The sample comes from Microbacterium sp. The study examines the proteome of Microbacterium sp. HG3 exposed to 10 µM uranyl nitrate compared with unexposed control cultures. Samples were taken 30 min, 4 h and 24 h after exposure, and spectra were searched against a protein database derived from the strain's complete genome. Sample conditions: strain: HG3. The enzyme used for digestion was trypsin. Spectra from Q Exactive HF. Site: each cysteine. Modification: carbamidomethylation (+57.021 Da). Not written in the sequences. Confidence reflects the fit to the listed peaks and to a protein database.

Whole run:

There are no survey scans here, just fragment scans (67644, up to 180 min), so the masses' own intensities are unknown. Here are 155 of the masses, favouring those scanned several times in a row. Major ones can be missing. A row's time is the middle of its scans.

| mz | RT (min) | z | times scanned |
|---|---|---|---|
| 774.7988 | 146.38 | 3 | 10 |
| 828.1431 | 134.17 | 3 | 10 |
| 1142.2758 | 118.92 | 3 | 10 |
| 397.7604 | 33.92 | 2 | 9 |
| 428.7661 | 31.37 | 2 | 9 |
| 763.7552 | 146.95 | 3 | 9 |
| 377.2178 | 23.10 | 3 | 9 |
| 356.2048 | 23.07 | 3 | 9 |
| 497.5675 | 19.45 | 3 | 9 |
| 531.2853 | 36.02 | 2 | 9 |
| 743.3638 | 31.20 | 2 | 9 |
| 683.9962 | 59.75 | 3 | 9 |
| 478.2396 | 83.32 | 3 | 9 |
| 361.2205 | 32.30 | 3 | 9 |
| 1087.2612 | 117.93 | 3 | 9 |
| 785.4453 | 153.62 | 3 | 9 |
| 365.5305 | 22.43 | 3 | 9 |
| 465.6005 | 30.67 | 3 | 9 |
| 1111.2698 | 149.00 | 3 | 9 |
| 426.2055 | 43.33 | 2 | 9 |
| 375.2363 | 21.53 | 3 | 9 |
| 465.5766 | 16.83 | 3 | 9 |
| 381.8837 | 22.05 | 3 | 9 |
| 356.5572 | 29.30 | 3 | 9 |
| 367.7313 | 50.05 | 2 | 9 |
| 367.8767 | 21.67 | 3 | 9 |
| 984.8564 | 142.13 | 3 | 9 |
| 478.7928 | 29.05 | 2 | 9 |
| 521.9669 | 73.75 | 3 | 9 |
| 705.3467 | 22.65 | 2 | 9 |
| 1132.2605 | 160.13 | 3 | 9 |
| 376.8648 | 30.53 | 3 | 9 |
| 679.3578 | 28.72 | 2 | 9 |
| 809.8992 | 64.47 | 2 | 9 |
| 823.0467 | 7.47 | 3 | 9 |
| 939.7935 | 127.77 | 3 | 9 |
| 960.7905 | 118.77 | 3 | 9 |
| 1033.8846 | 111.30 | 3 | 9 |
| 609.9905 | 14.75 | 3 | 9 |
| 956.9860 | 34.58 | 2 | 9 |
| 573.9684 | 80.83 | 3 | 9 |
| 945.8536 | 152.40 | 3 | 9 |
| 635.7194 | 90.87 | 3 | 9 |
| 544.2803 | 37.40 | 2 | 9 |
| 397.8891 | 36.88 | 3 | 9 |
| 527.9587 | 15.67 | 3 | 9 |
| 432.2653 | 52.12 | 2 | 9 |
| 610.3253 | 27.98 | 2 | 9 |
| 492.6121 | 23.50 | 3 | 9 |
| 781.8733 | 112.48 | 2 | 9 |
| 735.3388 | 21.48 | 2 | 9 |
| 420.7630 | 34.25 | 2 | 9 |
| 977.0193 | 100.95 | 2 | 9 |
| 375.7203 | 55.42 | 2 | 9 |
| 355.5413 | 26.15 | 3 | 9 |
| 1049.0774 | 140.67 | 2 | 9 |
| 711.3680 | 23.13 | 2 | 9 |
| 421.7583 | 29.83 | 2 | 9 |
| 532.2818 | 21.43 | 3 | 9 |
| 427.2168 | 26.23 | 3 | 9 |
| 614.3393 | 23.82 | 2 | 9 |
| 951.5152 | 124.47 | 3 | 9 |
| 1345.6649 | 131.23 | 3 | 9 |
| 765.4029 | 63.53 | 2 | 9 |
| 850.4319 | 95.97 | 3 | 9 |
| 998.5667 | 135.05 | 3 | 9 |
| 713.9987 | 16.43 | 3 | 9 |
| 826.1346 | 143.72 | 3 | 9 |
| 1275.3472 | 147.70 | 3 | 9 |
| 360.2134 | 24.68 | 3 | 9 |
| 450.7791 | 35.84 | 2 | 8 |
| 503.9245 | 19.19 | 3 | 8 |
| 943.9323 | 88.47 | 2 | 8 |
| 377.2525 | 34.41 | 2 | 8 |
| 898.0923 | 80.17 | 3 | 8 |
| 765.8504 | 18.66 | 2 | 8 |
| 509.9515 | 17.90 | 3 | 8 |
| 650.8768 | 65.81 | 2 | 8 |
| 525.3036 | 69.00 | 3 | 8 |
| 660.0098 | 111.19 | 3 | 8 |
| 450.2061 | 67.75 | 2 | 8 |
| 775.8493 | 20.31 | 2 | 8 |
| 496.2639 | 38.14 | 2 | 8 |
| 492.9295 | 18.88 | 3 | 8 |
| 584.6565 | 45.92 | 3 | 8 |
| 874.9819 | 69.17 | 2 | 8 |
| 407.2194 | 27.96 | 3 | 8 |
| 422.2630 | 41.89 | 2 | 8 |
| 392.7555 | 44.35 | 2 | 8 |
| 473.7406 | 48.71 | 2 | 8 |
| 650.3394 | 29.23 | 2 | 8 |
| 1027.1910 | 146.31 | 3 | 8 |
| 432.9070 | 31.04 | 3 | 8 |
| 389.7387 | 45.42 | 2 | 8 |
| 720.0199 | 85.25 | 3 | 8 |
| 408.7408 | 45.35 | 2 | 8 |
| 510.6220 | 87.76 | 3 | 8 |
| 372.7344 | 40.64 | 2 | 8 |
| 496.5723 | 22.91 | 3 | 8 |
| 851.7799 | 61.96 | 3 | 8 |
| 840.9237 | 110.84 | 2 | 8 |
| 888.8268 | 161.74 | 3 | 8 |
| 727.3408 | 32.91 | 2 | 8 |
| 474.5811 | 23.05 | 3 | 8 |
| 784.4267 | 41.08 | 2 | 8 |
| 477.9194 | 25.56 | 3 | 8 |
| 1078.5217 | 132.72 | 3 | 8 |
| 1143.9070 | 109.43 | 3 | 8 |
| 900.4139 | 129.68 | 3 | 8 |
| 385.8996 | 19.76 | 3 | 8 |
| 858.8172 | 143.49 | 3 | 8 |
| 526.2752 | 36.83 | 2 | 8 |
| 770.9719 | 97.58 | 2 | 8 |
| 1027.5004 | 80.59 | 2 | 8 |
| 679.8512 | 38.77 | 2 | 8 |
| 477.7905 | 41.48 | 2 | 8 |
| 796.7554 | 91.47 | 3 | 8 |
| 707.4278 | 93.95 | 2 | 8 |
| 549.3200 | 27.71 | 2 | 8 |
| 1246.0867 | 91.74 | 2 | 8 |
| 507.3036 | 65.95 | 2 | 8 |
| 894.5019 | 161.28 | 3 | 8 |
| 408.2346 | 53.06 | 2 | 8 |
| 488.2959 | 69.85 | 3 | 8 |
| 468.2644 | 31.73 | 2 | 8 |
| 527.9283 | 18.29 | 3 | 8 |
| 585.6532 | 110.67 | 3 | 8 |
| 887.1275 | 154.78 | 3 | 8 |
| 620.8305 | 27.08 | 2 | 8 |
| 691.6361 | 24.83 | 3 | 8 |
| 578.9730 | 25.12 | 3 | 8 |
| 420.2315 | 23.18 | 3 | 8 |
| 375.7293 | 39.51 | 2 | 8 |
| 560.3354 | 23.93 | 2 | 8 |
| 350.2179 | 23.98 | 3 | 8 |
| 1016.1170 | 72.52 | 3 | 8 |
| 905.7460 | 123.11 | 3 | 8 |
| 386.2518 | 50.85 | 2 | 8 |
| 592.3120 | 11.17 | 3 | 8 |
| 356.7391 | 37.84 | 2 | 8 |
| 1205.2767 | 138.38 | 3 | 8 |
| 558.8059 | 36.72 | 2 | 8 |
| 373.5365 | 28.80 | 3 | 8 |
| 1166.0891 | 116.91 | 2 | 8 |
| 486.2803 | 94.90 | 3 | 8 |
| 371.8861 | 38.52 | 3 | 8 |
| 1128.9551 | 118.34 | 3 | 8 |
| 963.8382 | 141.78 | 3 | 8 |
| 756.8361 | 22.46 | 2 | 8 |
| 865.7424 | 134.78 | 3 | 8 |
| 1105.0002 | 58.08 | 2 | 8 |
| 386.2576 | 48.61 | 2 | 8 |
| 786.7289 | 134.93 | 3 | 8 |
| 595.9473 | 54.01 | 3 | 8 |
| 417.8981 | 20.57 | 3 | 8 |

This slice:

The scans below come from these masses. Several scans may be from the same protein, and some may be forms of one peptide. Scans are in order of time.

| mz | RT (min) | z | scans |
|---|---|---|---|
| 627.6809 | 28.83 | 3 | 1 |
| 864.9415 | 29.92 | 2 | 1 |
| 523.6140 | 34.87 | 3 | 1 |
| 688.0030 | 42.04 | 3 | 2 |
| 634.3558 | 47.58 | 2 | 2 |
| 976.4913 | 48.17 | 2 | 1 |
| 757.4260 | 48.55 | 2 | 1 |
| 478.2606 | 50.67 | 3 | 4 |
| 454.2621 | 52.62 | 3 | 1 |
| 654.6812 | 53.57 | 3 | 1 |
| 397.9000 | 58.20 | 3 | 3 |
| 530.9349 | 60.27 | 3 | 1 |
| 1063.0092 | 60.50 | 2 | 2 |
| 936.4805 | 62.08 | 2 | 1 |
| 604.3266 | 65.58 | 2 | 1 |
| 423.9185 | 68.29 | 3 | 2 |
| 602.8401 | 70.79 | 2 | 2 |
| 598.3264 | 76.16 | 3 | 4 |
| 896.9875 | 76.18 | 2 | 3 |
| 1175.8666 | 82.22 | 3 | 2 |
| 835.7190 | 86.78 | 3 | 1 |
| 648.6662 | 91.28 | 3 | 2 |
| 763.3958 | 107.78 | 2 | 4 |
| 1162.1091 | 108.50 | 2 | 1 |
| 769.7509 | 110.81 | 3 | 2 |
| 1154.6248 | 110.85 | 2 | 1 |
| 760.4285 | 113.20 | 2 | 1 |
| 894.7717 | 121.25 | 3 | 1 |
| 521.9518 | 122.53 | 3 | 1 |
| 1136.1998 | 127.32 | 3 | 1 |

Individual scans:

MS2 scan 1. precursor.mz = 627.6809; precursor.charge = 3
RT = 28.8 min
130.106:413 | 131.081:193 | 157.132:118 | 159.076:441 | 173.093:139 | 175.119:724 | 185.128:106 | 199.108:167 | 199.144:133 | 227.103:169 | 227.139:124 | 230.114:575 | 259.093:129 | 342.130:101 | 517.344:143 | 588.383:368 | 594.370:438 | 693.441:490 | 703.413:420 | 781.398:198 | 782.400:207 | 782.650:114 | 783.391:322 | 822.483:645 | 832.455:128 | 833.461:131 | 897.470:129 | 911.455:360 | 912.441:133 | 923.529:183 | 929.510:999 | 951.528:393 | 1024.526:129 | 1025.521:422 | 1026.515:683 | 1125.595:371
Fragment ions: 173.093 (internal-AT) | 175.119 (y1) | 199.108 (internal-EP-CO) | 227.103 (internal-EP) | 259.093 (internal-EE) | 342.130 (internal-PED) | 517.344 (y4) | 588.383 (y5) | 594.370 (b6) | 693.441 (b7) | 703.413 (y6) | 822.483 (b8) | 832.455 (y7) | 833.461 (y7 isotope) | 923.529 (a9) | 929.510 (y8) | 951.528 (b9)
Match: LGRVPAVEEPEDATLKR picked at isotope +1 - 99%
Source protein: TM0106 family RecB-like putative nuclease (NMQ05_03585, A0ACD4B821, Microbacterium maritypicum)

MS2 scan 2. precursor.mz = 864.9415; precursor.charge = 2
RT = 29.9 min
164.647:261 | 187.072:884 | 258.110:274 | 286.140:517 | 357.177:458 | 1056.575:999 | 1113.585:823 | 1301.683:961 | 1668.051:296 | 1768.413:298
Fragment ions: 187.072 (b2) | 286.140 (b3) | 357.177 (b4) | 1056.575 (y10) | 1113.585 (y11) | 1301.683 (y13)
Match: DAVAASTGPITTQSANPK - 90%

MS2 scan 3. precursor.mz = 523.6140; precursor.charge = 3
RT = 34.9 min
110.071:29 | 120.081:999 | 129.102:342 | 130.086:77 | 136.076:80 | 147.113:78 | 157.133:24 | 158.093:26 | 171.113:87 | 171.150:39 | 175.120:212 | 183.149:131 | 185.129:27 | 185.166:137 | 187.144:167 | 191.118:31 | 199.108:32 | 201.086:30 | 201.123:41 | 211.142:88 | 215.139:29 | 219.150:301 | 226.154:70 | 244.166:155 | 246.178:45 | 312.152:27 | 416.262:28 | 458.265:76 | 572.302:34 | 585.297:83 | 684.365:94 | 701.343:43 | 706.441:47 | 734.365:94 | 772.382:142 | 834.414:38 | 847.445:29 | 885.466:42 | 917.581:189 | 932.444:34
Fragment ions: 129.102 (y1-H2O) | 130.086 (y1-NH3) | 147.113 (y1) | 246.178 (y2) | 458.265 (y4) | 572.302 (y5) | 585.297 (b6) | 684.365 (b7) | 701.343 (y6) | 772.382 (y7) | 885.466 (y8)
Match: GKGIDNVLAENPDVK - 99%

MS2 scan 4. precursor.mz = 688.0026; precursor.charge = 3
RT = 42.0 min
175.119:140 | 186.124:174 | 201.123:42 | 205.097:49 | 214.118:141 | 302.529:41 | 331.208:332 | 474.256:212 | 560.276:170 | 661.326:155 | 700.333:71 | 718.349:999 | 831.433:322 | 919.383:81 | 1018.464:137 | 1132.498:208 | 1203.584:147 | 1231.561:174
Fragment ions: 175.119 (y1) | 186.124 (internal-VN-CO) | 205.097 (b2) | 214.118 (internal-VN) | 331.208 (y3) | 560.276 (y6) | 661.326 (y7) | 700.333 (y8-H2O) | 718.349 (y8) | 831.433 (y9) | 919.383 (b8) | 1018.464 (b9) | 1132.498 (b10) | 1231.561 (b11)
Match: FGEGDRQEVNVIGTGGDVGR - 99%

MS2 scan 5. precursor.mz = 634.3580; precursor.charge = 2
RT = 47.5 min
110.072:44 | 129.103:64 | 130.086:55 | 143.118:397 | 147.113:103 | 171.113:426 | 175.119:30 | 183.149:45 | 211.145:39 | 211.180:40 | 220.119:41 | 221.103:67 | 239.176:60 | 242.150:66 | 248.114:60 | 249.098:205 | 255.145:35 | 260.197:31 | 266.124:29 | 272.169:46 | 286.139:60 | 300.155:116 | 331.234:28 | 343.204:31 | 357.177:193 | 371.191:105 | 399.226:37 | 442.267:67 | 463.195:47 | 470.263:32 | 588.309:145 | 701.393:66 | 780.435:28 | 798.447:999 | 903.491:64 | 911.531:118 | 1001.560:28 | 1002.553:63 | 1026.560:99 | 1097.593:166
Fragment ions: 143.118 (a2) | 171.113 (b2) | 175.119 (y1) | 183.149 (internal-LP-CO) | 211.145 (internal-LP) | 242.150 (b3) | 255.145 (y2-NH3) | 272.169 (y2) | 286.139 (internal-VAD) | 300.155 (internal-ADL) | 357.177 (b4) | 399.226 (internal-VADL) | 442.267 (a5) | 470.263 (b5) | 588.309 (y6) | 701.393 (y7) | 780.435 (y8-H2O) | 798.447 (y8) | 911.531 (y9) | 1026.560 (y10) | 1097.593 (y11)
Match: AVADLPLGSTAPR - 90%
Source protein: N5-carboxyaminoimidazole ribonucleotide synthase (purK, A0AAD3X4E4, Microbacterium maritypicum)

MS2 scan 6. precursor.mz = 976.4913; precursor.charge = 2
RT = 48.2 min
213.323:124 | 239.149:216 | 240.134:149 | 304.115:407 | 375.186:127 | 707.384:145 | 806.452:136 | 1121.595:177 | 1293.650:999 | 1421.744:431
Fragment ions: 304.115 (b3) | 707.384 (y6) | 806.452 (y7) | 1121.595 (y10) | 1293.650 (y12) | 1421.744 (y13)
Match: TSDVQKGDDSIVQYVAAR - 90%
Source protein: TM0106 family RecB-like putative nuclease (NMQ05_03585, A0ACD4B821, Microbacterium maritypicum)

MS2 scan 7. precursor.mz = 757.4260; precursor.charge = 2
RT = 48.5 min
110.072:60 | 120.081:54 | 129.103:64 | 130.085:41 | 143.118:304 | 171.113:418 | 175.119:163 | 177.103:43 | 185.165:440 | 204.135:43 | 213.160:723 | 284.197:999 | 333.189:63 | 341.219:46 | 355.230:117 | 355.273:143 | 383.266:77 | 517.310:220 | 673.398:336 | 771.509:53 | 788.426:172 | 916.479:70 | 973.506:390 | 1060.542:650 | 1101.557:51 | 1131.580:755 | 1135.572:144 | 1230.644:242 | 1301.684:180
Fragment ions: 143.118 (internal-AV-CO) | 171.113 (internal-AV) | 175.119 (y1) | 185.165 (a2) | 213.160 (b2) | 284.197 (b3) | 333.189 (y3) | 341.219 (internal-GVAL) | 355.273 (a4) | 383.266 (b4) | 517.310 (y5) | 673.398 (y7) | 788.426 (y8) | 916.479 (y9) | 973.506 (y10) | 1060.542 (y11) | 1131.580 (y12) | 1230.644 (y13) | 1301.684 (y14)
Match: VLAVASGQDGVALASR - 90%

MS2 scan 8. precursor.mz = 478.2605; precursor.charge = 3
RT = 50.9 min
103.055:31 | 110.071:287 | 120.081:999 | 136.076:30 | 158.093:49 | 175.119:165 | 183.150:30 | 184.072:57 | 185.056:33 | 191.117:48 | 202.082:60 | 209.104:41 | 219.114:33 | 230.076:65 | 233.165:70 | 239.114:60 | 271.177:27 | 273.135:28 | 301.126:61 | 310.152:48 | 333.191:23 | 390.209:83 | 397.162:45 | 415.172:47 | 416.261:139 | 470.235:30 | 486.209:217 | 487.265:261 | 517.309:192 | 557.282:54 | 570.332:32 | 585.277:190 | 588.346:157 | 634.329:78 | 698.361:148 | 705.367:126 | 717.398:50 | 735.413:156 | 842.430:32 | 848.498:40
Fragment ions: 110.071 (immonium H) | 120.081 (immonium F) | 136.076 (immonium Y) | 158.093 (y1-NH3) | 175.119 (y1) | 191.117 (internal-FA-CO) | 219.114 (internal-FA) | 271.177 (y2-NH3) | 273.135 (a2) | 301.126 (b2) | 397.162 (b3-H2O) | 415.172 (b3) | 416.261 (y4) | 486.209 (b4) | 517.309 (y5) | 557.282 (a5) | 570.332 (y6-H2O) | 585.277 (b5) | 588.346 (y6) | 698.361 (b6) | 717.398 (y7-H2O) | 735.413 (y7) | 848.498 (y8)
Match: HYNAVIFATGAIR - 99%
Source protein: ferredoxin--NADP(+) reductase (PWF71_13845, A0AAJ5SKX8, Microbacterium maritypicum)
Likely interfering peptide: NDFLTHAFPGSAR, charge 3, m/z 478.24; its peaks: 230.076 (b2) | 390.209 (y4) | 487.265 (y5) | 634.329 (y6) | 705.367 (y7) | 842.430 (y8)

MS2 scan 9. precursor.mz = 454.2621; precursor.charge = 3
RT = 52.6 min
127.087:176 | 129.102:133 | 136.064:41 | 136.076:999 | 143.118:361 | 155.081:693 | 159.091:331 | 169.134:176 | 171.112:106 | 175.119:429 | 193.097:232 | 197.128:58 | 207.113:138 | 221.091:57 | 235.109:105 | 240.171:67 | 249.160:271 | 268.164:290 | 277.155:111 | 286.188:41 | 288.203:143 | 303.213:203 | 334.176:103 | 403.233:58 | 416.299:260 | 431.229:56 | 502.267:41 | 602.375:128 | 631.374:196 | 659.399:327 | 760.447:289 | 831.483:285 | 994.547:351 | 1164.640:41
Fragment ions: 127.087 (internal-PG-CO) | 136.076 (immonium Y) | 143.118 (internal-GI-CO) | 155.081 (internal-PG) | 159.091 (immonium W) | 169.134 (a2) | 171.112 (internal-GI) | 175.119 (y1) | 197.128 (b2) | 207.113 (internal-YA-CO) | 235.109 (internal-YA) | 249.160 (internal-IY-CO) | 268.164 (internal-PGI) | 277.155 (internal-IY) | 286.188 (y2-NH3) | 303.213 (y2) | 334.176 (internal-GIY) | 416.299 (y3) | 431.229 (internal-PGIY) | 502.267 (internal-PGIYA) | 602.375 (y4) | 659.399 (y5) | 760.447 (y6) | 831.483 (y7) | 994.547 (y8)
Match: VPGIYATGWIKR - 80%; VPGLYATGWIKR - 10%; IPGVYATGWIKR - 5%
Source protein: ferredoxin--NADP(+) reductase (PWF71_13845, A0AAJ5SKX8, Microbacterium maritypicum)

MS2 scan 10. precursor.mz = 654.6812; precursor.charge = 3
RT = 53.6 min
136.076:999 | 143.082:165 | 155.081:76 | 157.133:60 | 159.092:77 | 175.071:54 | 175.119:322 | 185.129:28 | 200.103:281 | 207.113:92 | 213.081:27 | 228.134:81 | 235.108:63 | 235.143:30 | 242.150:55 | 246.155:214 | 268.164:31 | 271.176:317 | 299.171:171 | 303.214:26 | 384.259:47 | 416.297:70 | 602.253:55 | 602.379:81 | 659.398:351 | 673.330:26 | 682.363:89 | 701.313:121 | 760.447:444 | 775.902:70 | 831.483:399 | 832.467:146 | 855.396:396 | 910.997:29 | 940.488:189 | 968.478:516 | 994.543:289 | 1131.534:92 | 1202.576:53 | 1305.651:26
Fragment ions: 136.076 (immonium Y) | 155.081 (internal-PG) | 159.092 (immonium W) | 175.071 (a2) | 175.119 (y1) | 207.113 (internal-YA-CO) | 235.108 (internal-YA) | 268.164 (internal-PGI) | 303.214 (y2) | 416.297 (y3) | 602.253 (b5) | 602.379 (y4) | 659.398 (y5) | 673.330 (a6) | 701.313 (b6) | 760.447 (y6) | 831.483 (y7) | 855.396 (b8) | 940.488 (a9) | 968.478 (b9) | 994.543 (y8) | 1131.534 (b10) | 1202.576 (b11)
Match: DSNERVPGIYATGWIKR - 99%
Source protein: ferredoxin--NADP(+) reductase (PWF71_13845, A0AAJ5SKX8, Microbacterium maritypicum)

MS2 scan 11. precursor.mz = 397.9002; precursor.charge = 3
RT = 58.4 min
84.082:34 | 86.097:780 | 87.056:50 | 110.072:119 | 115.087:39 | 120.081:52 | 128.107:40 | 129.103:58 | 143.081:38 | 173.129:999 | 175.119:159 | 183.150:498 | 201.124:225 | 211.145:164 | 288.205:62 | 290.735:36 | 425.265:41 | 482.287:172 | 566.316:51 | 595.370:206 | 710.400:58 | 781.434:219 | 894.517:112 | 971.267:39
Fragment ions: 86.097 (immonium L/I) | 110.072 (immonium H) | 173.129 (a2) | 175.119 (y1) | 183.150 (internal-LP-CO) | 201.124 (b2) | 211.145 (internal-LP) | 288.205 (y2) | 425.265 (y3) | 482.287 (y4) | 595.370 (y5) | 710.400 (b7) | 781.434 (y7) | 894.517 (y8)
Match: SLPLADLGHLR - 99%

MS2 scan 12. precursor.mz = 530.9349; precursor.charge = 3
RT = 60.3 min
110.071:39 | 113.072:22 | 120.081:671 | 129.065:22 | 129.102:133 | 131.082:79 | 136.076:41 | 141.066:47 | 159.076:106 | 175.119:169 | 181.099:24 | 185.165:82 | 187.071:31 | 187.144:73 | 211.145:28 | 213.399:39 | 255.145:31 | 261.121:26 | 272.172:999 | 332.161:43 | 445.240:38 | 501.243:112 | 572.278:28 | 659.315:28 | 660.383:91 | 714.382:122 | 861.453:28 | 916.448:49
Fragment ions: 120.081 (immonium F) | 129.065 (internal-AG) | 131.082 (internal-AS-CO) | 136.076 (immonium Y) | 141.066 (internal-AS-H2O) | 159.076 (internal-AS) | 175.119 (y1) | 211.145 (b2) | 255.145 (y2-NH3) | 261.121 (internal-PY) | 272.172 (y2) | 332.161 (internal-PYA) | 445.240 (b4) | 501.243 (y5) | 572.278 (y6) | 659.315 (y7) | 714.382 (b7) | 861.453 (b8)
Match: LPYAPTAFASAGGDPR - 99%

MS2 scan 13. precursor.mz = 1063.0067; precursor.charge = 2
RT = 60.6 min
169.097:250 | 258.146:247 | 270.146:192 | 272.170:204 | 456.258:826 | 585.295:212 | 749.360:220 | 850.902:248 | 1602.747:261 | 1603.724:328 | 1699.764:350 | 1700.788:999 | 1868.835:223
Fragment ions: 169.097 (internal-PA) | 258.146 (b3) | 270.146 (internal-TPA) | 272.170 (y2) | 456.258 (y4) | 585.295 (y5) | 1602.747 (y14) | 1699.764 (y15)
Match: GVTPAPPDDADEVIYEPSPR - 90%
Source protein: TM0106 family RecB-like putative nuclease (NMQ05_03585, A0ACD4B821, Microbacterium maritypicum)

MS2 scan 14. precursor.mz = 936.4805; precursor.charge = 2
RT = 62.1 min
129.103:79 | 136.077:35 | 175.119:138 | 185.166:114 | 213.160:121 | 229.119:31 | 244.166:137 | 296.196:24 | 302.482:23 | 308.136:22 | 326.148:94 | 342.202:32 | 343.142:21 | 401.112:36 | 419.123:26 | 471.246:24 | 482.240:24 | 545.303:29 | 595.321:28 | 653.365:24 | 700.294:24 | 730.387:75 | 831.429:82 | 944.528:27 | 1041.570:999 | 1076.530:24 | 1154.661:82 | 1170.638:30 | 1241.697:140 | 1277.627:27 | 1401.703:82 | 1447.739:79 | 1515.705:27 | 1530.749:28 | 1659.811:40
Fragment ions: 175.119 (y1) | 185.166 (a2) | 213.160 (b2) | 229.119 (internal-VE) | 342.202 (b3) | 401.112 (internal-EEC-H2O) | 419.123 (internal-EEC) | 471.246 (b4) | 545.303 (y5) | 700.294 (b6-H2O) | 730.387 (y7) | 831.429 (y8) | 944.528 (y9) | 1041.570 (y10) | 1154.661 (y11) | 1241.697 (y12) | 1401.703 (y13) | 1530.749 (y14) | 1659.811 (y15)
Match: IVEECSLPLTGQGVVDR - 99%

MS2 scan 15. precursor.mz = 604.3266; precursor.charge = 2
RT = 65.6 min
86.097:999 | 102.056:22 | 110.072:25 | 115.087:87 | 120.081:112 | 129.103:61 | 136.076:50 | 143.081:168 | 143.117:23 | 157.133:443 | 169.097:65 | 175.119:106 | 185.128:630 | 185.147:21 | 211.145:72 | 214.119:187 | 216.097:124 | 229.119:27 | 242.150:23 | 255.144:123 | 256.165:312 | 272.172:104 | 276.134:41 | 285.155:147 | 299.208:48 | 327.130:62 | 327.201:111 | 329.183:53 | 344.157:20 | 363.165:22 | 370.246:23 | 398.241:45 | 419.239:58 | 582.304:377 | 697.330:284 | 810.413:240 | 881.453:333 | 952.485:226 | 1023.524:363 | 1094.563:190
Fragment ions: 86.097 (immonium L/I) | 115.087 (internal-AA-CO) | 120.081 (immonium F) | 136.076 (immonium Y) | 143.081 (internal-AA) | 157.133 (a2) | 175.119 (y1) | 185.128 (b2) | 214.119 (internal-AAA) | 229.119 (internal-ID) | 255.144 (y2-NH3) | 256.165 (b3) | 272.172 (y2) | 285.155 (internal-AAAA) | 299.208 (a4) | 327.201 (b4) | 370.246 (a5) | 398.241 (b5) | 419.239 (y3) | 582.304 (y4) | 697.330 (y5) | 810.413 (y6) | 881.453 (y7) | 952.485 (y8) | 1023.524 (y9) | 1094.563 (y10)
Match: IAAAAIDYFPR - 99%
Source protein: TM0106 family RecB-like putative nuclease (NMQ05_03585, A0ACD4B821, Microbacterium maritypicum)

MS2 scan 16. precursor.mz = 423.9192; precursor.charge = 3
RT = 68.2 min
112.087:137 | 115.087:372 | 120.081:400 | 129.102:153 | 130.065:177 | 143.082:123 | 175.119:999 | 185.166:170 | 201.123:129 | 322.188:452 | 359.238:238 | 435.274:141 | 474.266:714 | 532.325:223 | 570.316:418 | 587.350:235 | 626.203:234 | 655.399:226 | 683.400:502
Fragment ions: 112.087 (immonium R-NH3) | 175.119 (y1) | 359.238 (y3) | 474.266 (y4) | 570.316 (b4) | 587.350 (y5) | 683.400 (b5)
Match: LRNWLIDIAR - 99%
Source protein: TM0106 family RecB-like putative nuclease (NMQ05_03585, A0ACD4B821, Microbacterium maritypicum)

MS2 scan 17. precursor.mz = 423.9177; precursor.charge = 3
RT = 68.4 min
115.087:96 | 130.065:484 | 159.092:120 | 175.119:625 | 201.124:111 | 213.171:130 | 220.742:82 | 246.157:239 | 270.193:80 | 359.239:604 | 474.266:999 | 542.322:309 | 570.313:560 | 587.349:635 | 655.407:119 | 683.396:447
The same precursor as scan 16 and at about the same time. Shared peaks include that scan's b4, b5, y1, y3, y4 and y5.
Fragment ions: 159.092 (immonium W) | 175.119 (y1) | 246.157 (y2) | 270.193 (b2) | 359.239 (y3) | 474.266 (y4) | 542.322 (a4) | 570.313 (b4) | 587.349 (y5) | 683.396 (b5)
Match: LRNWLIDIAR - 99%
Source protein: TM0106 family RecB-like putative nuclease (NMQ05_03585, A0ACD4B821, Microbacterium maritypicum)

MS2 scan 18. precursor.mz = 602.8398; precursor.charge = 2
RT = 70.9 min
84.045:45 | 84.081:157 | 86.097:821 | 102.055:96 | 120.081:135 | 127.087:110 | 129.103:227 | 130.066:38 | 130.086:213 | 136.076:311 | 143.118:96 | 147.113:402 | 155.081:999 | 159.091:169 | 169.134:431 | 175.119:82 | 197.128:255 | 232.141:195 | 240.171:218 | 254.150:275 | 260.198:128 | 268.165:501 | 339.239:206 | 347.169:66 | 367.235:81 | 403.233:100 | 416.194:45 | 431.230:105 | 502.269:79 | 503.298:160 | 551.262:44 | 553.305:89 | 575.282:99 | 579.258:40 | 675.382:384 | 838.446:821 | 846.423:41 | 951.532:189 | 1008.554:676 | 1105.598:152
Fragment ions: 84.081 (immonium K-NH3) | 86.097 (immonium L/I) | 127.087 (internal-PG-CO) | 129.103 (y1-H2O) | 130.086 (y1-NH3) | 136.076 (immonium Y) | 147.113 (y1) | 155.081 (internal-PG) | 159.091 (immonium W) | 169.134 (a2) | 197.128 (b2) | 254.150 (b3) | 260.198 (y2) | 268.165 (internal-PGI) | 339.239 (a4) | 367.235 (b4) | 416.194 (internal-ATGW) | 431.230 (internal-PGIY) | 502.269 (internal-PGIYA) | 503.298 (y4) | 553.305 (y10++) | 675.382 (y6) | 838.446 (y7) | 951.532 (y8) | 1008.554 (y9) | 1105.598 (y10)
Match: VPGIYATGWIK - 85%; VPGLYATGWIK - 10%
These differ only by I and L, which have the same mass.
Source protein: ferredoxin--NADP(+) reductase (PWF71_13845, A0AAJ5SKX8, Microbacterium maritypicum)

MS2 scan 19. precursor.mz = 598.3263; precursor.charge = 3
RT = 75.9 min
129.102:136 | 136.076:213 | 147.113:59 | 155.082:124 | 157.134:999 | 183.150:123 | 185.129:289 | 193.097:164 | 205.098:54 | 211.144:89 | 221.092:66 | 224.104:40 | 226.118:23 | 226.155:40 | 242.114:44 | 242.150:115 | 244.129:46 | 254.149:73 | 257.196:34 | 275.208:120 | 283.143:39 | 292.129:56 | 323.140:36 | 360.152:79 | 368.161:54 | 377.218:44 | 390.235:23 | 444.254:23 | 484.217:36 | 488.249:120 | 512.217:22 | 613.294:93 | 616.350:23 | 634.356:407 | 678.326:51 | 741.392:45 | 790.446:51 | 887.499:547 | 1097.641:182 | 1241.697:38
Fragment ions: 129.102 (y1-H2O) | 136.076 (immonium Y) | 147.113 (y1) | 155.082 (internal-PG) | 157.134 (a2) | 183.150 (internal-PL-CO) | 185.129 (b2) | 193.097 (internal-GY-CO) | 205.098 (internal-FG) | 211.144 (internal-PL) | 221.092 (internal-GY) | 224.104 (internal-GSP-H2O) | 242.114 (internal-GSP) | 242.150 (b3) | 244.129 (internal-DK) | 254.149 (internal-PGV) | 257.196 (y2-H2O) | 275.208 (y2) | 292.129 (internal-FGS) | 368.161 (internal-GYF) | 390.235 (y3) | 444.254 (y8++) | 488.249 (internal-PFDK) | 616.350 (y5-H2O) | 634.356 (y5) | 678.326 (b7-H2O) | 790.446 (y7) | 887.499 (y8) | 1097.641 (y10) | 1241.697 (y12)
Match: AIGYFGSPLPGVPFDKK - 99%
Source protein: ferredoxin--NADP(+) reductase (PWF71_13845, A0AAJ5SKX8, Microbacterium maritypicum)

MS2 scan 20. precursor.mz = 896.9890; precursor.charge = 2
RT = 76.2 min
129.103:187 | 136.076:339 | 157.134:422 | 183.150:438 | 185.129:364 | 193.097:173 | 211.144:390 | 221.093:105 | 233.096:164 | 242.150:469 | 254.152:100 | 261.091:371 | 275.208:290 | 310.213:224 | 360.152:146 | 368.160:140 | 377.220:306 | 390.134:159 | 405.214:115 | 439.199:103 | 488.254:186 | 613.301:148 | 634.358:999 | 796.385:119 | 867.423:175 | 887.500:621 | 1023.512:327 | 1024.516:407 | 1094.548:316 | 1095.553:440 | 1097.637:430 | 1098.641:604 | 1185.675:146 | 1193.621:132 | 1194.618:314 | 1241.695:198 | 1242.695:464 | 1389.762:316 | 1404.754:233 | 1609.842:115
Same neutral mass as scan 19, in a different charge state and at about the same time. Shared peaks include scan 19's b2, b3, y2, y5, y8, y10 and y12.
Fragment ions: 129.103 (y1-H2O) | 136.076 (immonium Y) | 157.134 (a2) | 185.129 (b2) | 242.150 (b3) | 254.152 (internal-PGV) | 275.208 (y2) | 368.160 (internal-GYF) | 377.220 (a4) | 405.214 (b4) | 488.254 (internal-PFDK) | 613.301 (internal-PGVPFD) | 634.358 (y5) | 887.500 (y8) | 1097.637 (y10) | 1241.695 (y12)
Match: AIGYFGSPLPGVPFDKK - 99%
Source protein: ferredoxin--NADP(+) reductase (PWF71_13845, A0AAJ5SKX8, Microbacterium maritypicum)

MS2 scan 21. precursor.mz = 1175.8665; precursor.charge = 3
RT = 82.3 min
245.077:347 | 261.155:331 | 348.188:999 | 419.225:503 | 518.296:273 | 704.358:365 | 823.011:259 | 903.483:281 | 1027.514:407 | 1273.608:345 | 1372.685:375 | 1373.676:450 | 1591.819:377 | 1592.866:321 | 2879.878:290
Fragment ions: 245.077 (internal-DE) | 261.155 (y2) | 348.188 (y3) | 419.225 (y4) | 518.296 (y5) | 704.358 (y7) | 903.483 (y9) | 1027.514 (b9) | 1273.608 (b11) | 1372.685 (b12)
Match: ELGELRDVDM[Oxidation]VVYDEDFDYDDAAKDAVASNK picked at isotope +2 - 90%
Source protein: ferredoxin--NADP(+) reductase (PWF71_13845, A0AAJ5SKX8, Microbacterium maritypicum)

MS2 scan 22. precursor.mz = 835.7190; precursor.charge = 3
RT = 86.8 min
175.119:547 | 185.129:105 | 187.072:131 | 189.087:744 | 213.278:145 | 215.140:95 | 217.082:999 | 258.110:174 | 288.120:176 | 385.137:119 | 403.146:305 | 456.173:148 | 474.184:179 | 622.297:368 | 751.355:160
Fragment ions: 175.119 (y1) | 185.129 (internal-LA) | 187.072 (internal-AD) | 189.087 (a2) | 217.082 (b2) | 258.110 (internal-ADA) | 288.120 (b3) | 385.137 (b4-H2O) | 403.146 (b4) | 456.173 (b5-H2O) | 474.184 (b5) | 622.297 (y5)
Match: SEADAVLADLADYNRYDCVSTR picked at isotope +1 - 85%
Source protein: TM0106 family RecB-like putative nuclease (NMQ05_03585, A0ACD4B821, Microbacterium maritypicum)

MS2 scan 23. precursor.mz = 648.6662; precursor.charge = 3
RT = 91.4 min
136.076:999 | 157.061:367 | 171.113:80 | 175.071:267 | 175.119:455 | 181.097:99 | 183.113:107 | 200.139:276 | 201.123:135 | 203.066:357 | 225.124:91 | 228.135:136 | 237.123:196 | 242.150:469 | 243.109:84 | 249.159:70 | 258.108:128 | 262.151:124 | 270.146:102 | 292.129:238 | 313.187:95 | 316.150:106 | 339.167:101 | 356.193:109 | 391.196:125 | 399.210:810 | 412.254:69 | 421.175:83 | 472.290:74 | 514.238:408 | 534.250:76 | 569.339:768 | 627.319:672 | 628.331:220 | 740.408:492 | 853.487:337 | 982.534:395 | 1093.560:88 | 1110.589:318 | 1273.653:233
Fragment ions: 136.076 (immonium Y) | 175.071 (a2) | 175.119 (y1) | 200.139 (internal-NL-CO) | 203.066 (b2) | 228.135 (internal-NL) | 242.150 (internal-LQ) | 243.109 (internal-QN) | 258.108 (internal-QE) | 262.151 (y2) | 292.129 (internal-YQ) | 316.150 (b3) | 356.193 (internal-LQN) | 391.196 (internal-NLY) | 399.210 (y3) | 421.175 (internal-YQE) | 514.238 (y4) | 627.319 (y5) | 628.331 (y10-H2O++) | 740.408 (y6) | 853.487 (y7) | 982.534 (y8) | 1093.560 (y9-NH3) | 1110.589 (y9) | 1273.653 (y10)
Match: SDLQNLYQELILDHSR - 99%
Source protein: SUF system NifU family Fe-S cluster assembly protein (NMQ05_03050, A0ACD4B7Y0, Microbacterium maritypicum)

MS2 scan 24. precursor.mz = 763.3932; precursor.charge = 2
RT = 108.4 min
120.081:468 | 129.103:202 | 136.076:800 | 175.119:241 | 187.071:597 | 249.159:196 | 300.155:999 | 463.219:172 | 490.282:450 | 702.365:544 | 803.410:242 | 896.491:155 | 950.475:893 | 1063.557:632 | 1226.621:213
Fragment ions: 120.081 (immonium F) | 136.076 (immonium Y) | 175.119 (y1) | 187.071 (b2) | 300.155 (b3) | 463.219 (b4) | 490.282 (y4) | 702.365 (y6) | 803.410 (y7) | 950.475 (y8) | 1063.557 (y9) | 1226.621 (y10)
Match: DALYLFTPDIMAR - 80%; DALYIFTPDLMAR - 20%
These differ only by I and L, which have the same mass.
Source protein: Uncharacterized protein (PWF71_17385, A0AAJ6ANB1, Microbacterium maritypicum)

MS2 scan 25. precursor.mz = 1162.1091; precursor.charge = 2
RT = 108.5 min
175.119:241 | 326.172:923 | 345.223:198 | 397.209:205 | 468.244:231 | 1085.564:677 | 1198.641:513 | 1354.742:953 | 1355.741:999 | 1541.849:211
Fragment ions: 175.119 (y1) | 326.172 (internal-PLD) | 345.223 (y3) | 397.209 (internal-PLDA) | 468.244 (internal-PLDAA) | 1085.564 (y11) | 1198.641 (y12) | 1354.742 (y14) | 1355.741 (y14 isotope)
Match: EWPLDAASVGVLGNGNVALDVAR - 60%
Source protein: ferredoxin--NADP(+) reductase (PWF71_13845, A0AAJ5SKX8, Microbacterium maritypicum), if the peptide is right

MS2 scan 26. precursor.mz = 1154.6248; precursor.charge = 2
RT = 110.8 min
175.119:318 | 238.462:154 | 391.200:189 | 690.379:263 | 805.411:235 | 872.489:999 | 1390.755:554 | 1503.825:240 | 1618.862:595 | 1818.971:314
Fragment ions: 175.119 (y1) | 391.200 (b3) | 690.379 (b6) | 805.411 (b7) | 872.489 (y8) | 1390.755 (y12) | 1503.825 (y13) | 1618.862 (y14) | 1818.971 (y16)
Match: KFDVSIDLFEQ[Deamidated]LPAPYGLVR - 85%
Source protein: ferredoxin--NADP(+) reductase (PWF71_13845, A0AAJ5SKX8, Microbacterium maritypicum)

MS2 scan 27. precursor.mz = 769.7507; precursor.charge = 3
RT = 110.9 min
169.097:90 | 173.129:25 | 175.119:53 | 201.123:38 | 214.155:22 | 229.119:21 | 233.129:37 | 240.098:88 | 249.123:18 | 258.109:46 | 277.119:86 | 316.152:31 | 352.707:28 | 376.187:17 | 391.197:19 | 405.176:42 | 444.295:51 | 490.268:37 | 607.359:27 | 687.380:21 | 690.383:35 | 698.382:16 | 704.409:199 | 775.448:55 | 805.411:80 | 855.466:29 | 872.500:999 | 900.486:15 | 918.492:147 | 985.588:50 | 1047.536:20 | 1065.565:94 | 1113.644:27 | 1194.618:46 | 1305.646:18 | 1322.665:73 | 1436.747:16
Against scan 26, the neutral mass is about 1.00 Da lighter. Recurring here: that scan's b3, b6, b7, y1 and y8.
Fragment ions: 169.097 (internal-PA) | 173.129 (internal-SI-CO) | 175.119 (y1) | 201.123 (internal-SI) | 229.119 (internal-ID) | 240.098 (internal-EQ-H2O) | 249.123 (internal-FE-CO) | 258.109 (internal-EQ) | 277.119 (internal-FE) | 316.152 (internal-SID) | 352.707 (y6++) | 376.187 (internal-DLF) | 391.197 (b3) | 405.176 (internal-FEQ) | 444.295 (y4) | 490.268 (b4) | 607.359 (y5) | 687.380 (y6-NH3) | 690.383 (b6) | 704.409 (y6) | 775.448 (y7) | 805.411 (b7) | 855.466 (y8-NH3) | 872.500 (y8) | 900.486 (b8-H2O) | 918.492 (b8) | 985.588 (y9) | 1065.565 (b9) | 1113.644 (y10) | 1194.618 (b10) | 1305.646 (b11-NH3) | 1322.665 (b11)
Match: KFDVSIDLFEQLPAPYGLVR - 99%
Source protein: ferredoxin--NADP(+) reductase (PWF71_13845, A0AAJ5SKX8, Microbacterium maritypicum)

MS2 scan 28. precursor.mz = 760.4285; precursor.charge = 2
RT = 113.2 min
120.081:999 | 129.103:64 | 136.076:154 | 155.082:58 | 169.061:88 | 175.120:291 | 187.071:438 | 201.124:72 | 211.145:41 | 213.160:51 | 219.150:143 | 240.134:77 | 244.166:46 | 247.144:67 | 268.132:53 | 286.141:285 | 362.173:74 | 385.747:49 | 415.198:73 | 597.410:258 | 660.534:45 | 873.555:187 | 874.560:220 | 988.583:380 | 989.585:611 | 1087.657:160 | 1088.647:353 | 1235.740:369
Fragment ions: 120.081 (immonium F) | 136.076 (immonium Y) | 169.061 (b2-H2O) | 175.120 (y1) | 187.071 (b2) | 211.145 (internal-PL) | 213.160 (internal-LV) | 219.150 (internal-VF-CO) | 247.144 (internal-VF) | 268.132 (b3-H2O) | 286.141 (b3) | 362.173 (internal-FVD) | 415.198 (b4-H2O) | 597.410 (y5) | 873.555 (y7) | 988.583 (y8) | 1087.657 (y9)
Match: EGVFVDLYPLVLR - 99%
Source protein: TM0106 family RecB-like putative nuclease (NMQ05_03585, A0ACD4B821, Microbacterium maritypicum)

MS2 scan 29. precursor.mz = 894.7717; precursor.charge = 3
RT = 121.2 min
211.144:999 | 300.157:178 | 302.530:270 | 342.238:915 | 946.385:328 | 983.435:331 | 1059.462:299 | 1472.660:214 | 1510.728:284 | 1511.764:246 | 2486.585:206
Fragment ions: 211.144 (internal-LP) | 342.238 (y3) | 946.385 (b9) | 1059.462 (b10) | 1510.728 (y13)
Match: GRDDGWMAGLLPSDDRTPVDWPIL - 60%

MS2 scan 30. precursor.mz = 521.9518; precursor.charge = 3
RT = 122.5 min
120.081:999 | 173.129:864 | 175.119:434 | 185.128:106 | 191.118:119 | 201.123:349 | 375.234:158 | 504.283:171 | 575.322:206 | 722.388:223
Fragment ions: 120.081 (immonium F) | 173.129 (a2) | 175.119 (y1) | 185.128 (internal-IA) | 201.123 (b2) | 375.234 (y3) | 504.283 (y4) | 575.322 (y5) | 722.388 (y6)
Match: SIVESIAAAFAETVR - 90%

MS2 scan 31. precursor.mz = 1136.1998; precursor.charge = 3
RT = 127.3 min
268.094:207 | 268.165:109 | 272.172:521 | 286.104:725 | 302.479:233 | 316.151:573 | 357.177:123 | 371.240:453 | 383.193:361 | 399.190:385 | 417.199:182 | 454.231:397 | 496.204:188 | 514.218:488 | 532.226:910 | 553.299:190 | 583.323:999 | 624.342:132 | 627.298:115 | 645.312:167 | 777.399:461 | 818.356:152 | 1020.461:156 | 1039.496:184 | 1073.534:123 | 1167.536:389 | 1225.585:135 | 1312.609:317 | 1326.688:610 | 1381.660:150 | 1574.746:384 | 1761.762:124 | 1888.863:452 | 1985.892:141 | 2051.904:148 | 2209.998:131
Fragment ions: 268.165 (internal-IPG) | 272.172 (y2) | 286.104 (b3-H2O) | 316.151 (internal-SLD) | 357.177 (internal-GIDA) | 371.240 (y3) | 383.193 (internal-DIPG) | 399.190 (b4-H2O) | 417.199 (b4) | 454.231 (internal-PGIDA) | 514.218 (b5-H2O) | 532.226 (b5) | 553.299 (internal-PGIDAV) | 583.323 (y5) | 627.298 (b6-H2O) | 645.312 (b6) | 777.399 (y7) | 1039.496 (y9) | 1225.585 (y10) | 1312.609 (y11) | 1381.660 (y26++) | 1574.746 (y13) | 1888.863 (y17) | 2209.998 (y20)
Match: DTSLDIPGIDAVASYGAADYVSWFDGHPDVPR - 45%; DTSLDLPGIDAVASYGAADYVSWFDGHPDVPR - 45%
These differ only by I and L, which have the same mass.
Source protein: ferredoxin--NADP(+) reductase (PWF71_13845, A0AAJ5SKX8, Microbacterium maritypicum)

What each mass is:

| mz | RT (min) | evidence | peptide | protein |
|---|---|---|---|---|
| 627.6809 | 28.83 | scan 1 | LGRVPAVEEPEDATLKR picked at isotope +1 | TM0106 family RecB-like putative nuclease (A0ACD4B821) |
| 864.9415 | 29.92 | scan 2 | DAVAASTGPITTQSANPK | - |
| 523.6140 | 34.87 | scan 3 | GKGIDNVLAENPDVK | - |
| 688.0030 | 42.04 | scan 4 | FGEGDRQEVNVIGTGGDVGR | - |
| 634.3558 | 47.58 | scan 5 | AVADLPLGSTAPR | purK |
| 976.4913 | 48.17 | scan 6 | TSDVQKGDDSIVQYVAAR | TM0106 family RecB-like putative nuclease (A0ACD4B821) |
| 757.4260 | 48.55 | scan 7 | VLAVASGQDGVALASR | - |
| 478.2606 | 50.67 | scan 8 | HYNAVIFATGAIR | ferredoxin--NADP(+) reductase (A0AAJ5SKX8) |
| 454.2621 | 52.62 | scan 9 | VPGIYATGWIKR (I or L uncertain) | ferredoxin--NADP(+) reductase (A0AAJ5SKX8) |
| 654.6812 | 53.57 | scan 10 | DSNERVPGIYATGWIKR | ferredoxin--NADP(+) reductase (A0AAJ5SKX8) |
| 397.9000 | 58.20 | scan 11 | SLPLADLGHLR | - |
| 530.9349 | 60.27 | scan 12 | LPYAPTAFASAGGDPR | - |
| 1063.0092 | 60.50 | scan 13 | GVTPAPPDDADEVIYEPSPR | TM0106 family RecB-like putative nuclease (A0ACD4B821) |
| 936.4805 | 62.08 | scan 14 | IVEECSLPLTGQGVVDR | - |
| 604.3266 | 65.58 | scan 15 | IAAAAIDYFPR | TM0106 family RecB-like putative nuclease (A0ACD4B821) |
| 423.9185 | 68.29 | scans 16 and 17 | LRNWLIDIAR | TM0106 family RecB-like putative nuclease (A0ACD4B821) |
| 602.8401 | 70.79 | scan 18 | VPGIYATGWIK | ferredoxin--NADP(+) reductase (A0AAJ5SKX8) |
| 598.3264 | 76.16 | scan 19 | AIGYFGSPLPGVPFDKK | ferredoxin--NADP(+) reductase (A0AAJ5SKX8) |
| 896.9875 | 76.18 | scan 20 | AIGYFGSPLPGVPFDKK | ferredoxin--NADP(+) reductase (A0AAJ5SKX8) |
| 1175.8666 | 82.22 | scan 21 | ELGELRDVDM[Oxidation]VVYDEDFDYDDAAKDAVASNK picked at isotope +2 | ferredoxin--NADP(+) reductase (A0AAJ5SKX8) |
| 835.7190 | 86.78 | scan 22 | SEADAVLADLADYNRYDCVSTR picked at isotope +1 | TM0106 family RecB-like putative nuclease (A0ACD4B821) |
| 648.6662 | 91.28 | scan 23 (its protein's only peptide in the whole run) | SDLQNLYQELILDHSR | SUF system NifU family Fe-S cluster assembly protein (A0ACD4B7Y0) (rests on one peptide) |
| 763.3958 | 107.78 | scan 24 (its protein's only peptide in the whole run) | DALYLFTPDIMAR (I or L uncertain) | Uncharacterized protein (A0AAJ6ANB1) (rests on one peptide) |
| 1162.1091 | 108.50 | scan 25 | EWPLDAASVGVLGNGNVALDVAR (uncertain) | ferredoxin--NADP(+) reductase (A0AAJ5SKX8), if the peptide is right |
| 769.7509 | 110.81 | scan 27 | KFDVSIDLFEQLPAPYGLVR | ferredoxin--NADP(+) reductase (A0AAJ5SKX8) |
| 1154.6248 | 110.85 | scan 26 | KFDVSIDLFEQ[Deamidated]LPAPYGLVR | ferredoxin--NADP(+) reductase (A0AAJ5SKX8) |
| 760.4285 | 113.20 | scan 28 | EGVFVDLYPLVLR | TM0106 family RecB-like putative nuclease (A0ACD4B821) |
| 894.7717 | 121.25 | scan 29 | GRDDGWMAGLLPSDDRTPVDWPIL (uncertain) | - |
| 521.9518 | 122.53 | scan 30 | SIVESIAAAFAETVR | - |
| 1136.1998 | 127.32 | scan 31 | DTSLDIPGIDAVASYGAADYVSWFDGHPDVPR (I or L uncertain) | ferredoxin--NADP(+) reductase (A0AAJ5SKX8) |

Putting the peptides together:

- Scans 1, 6, 13, 15, 16, 17, 22 and 28: 7 peptides of TM0106 family RecB-like putative nuclease (NMQ05_03585, A0ACD4B821, Microbacterium maritypicum). These scans cover residues 35-51, 427-439, 464-481, 490-511, 513-522, 525-544 and 567-577 of its 1156 residues.
- Scans 8, 9, 10, 18, 19, 20, 21, 26, 27 and 31: 8 peptides of ferredoxin--NADP(+) reductase (PWF71_13845, A0AAJ5SKX8, Microbacterium maritypicum). These scans cover residues 28-47, 93-137, 210-240, 321-337 and 352-368 of its 457 residues. Scan 25 may belong here too.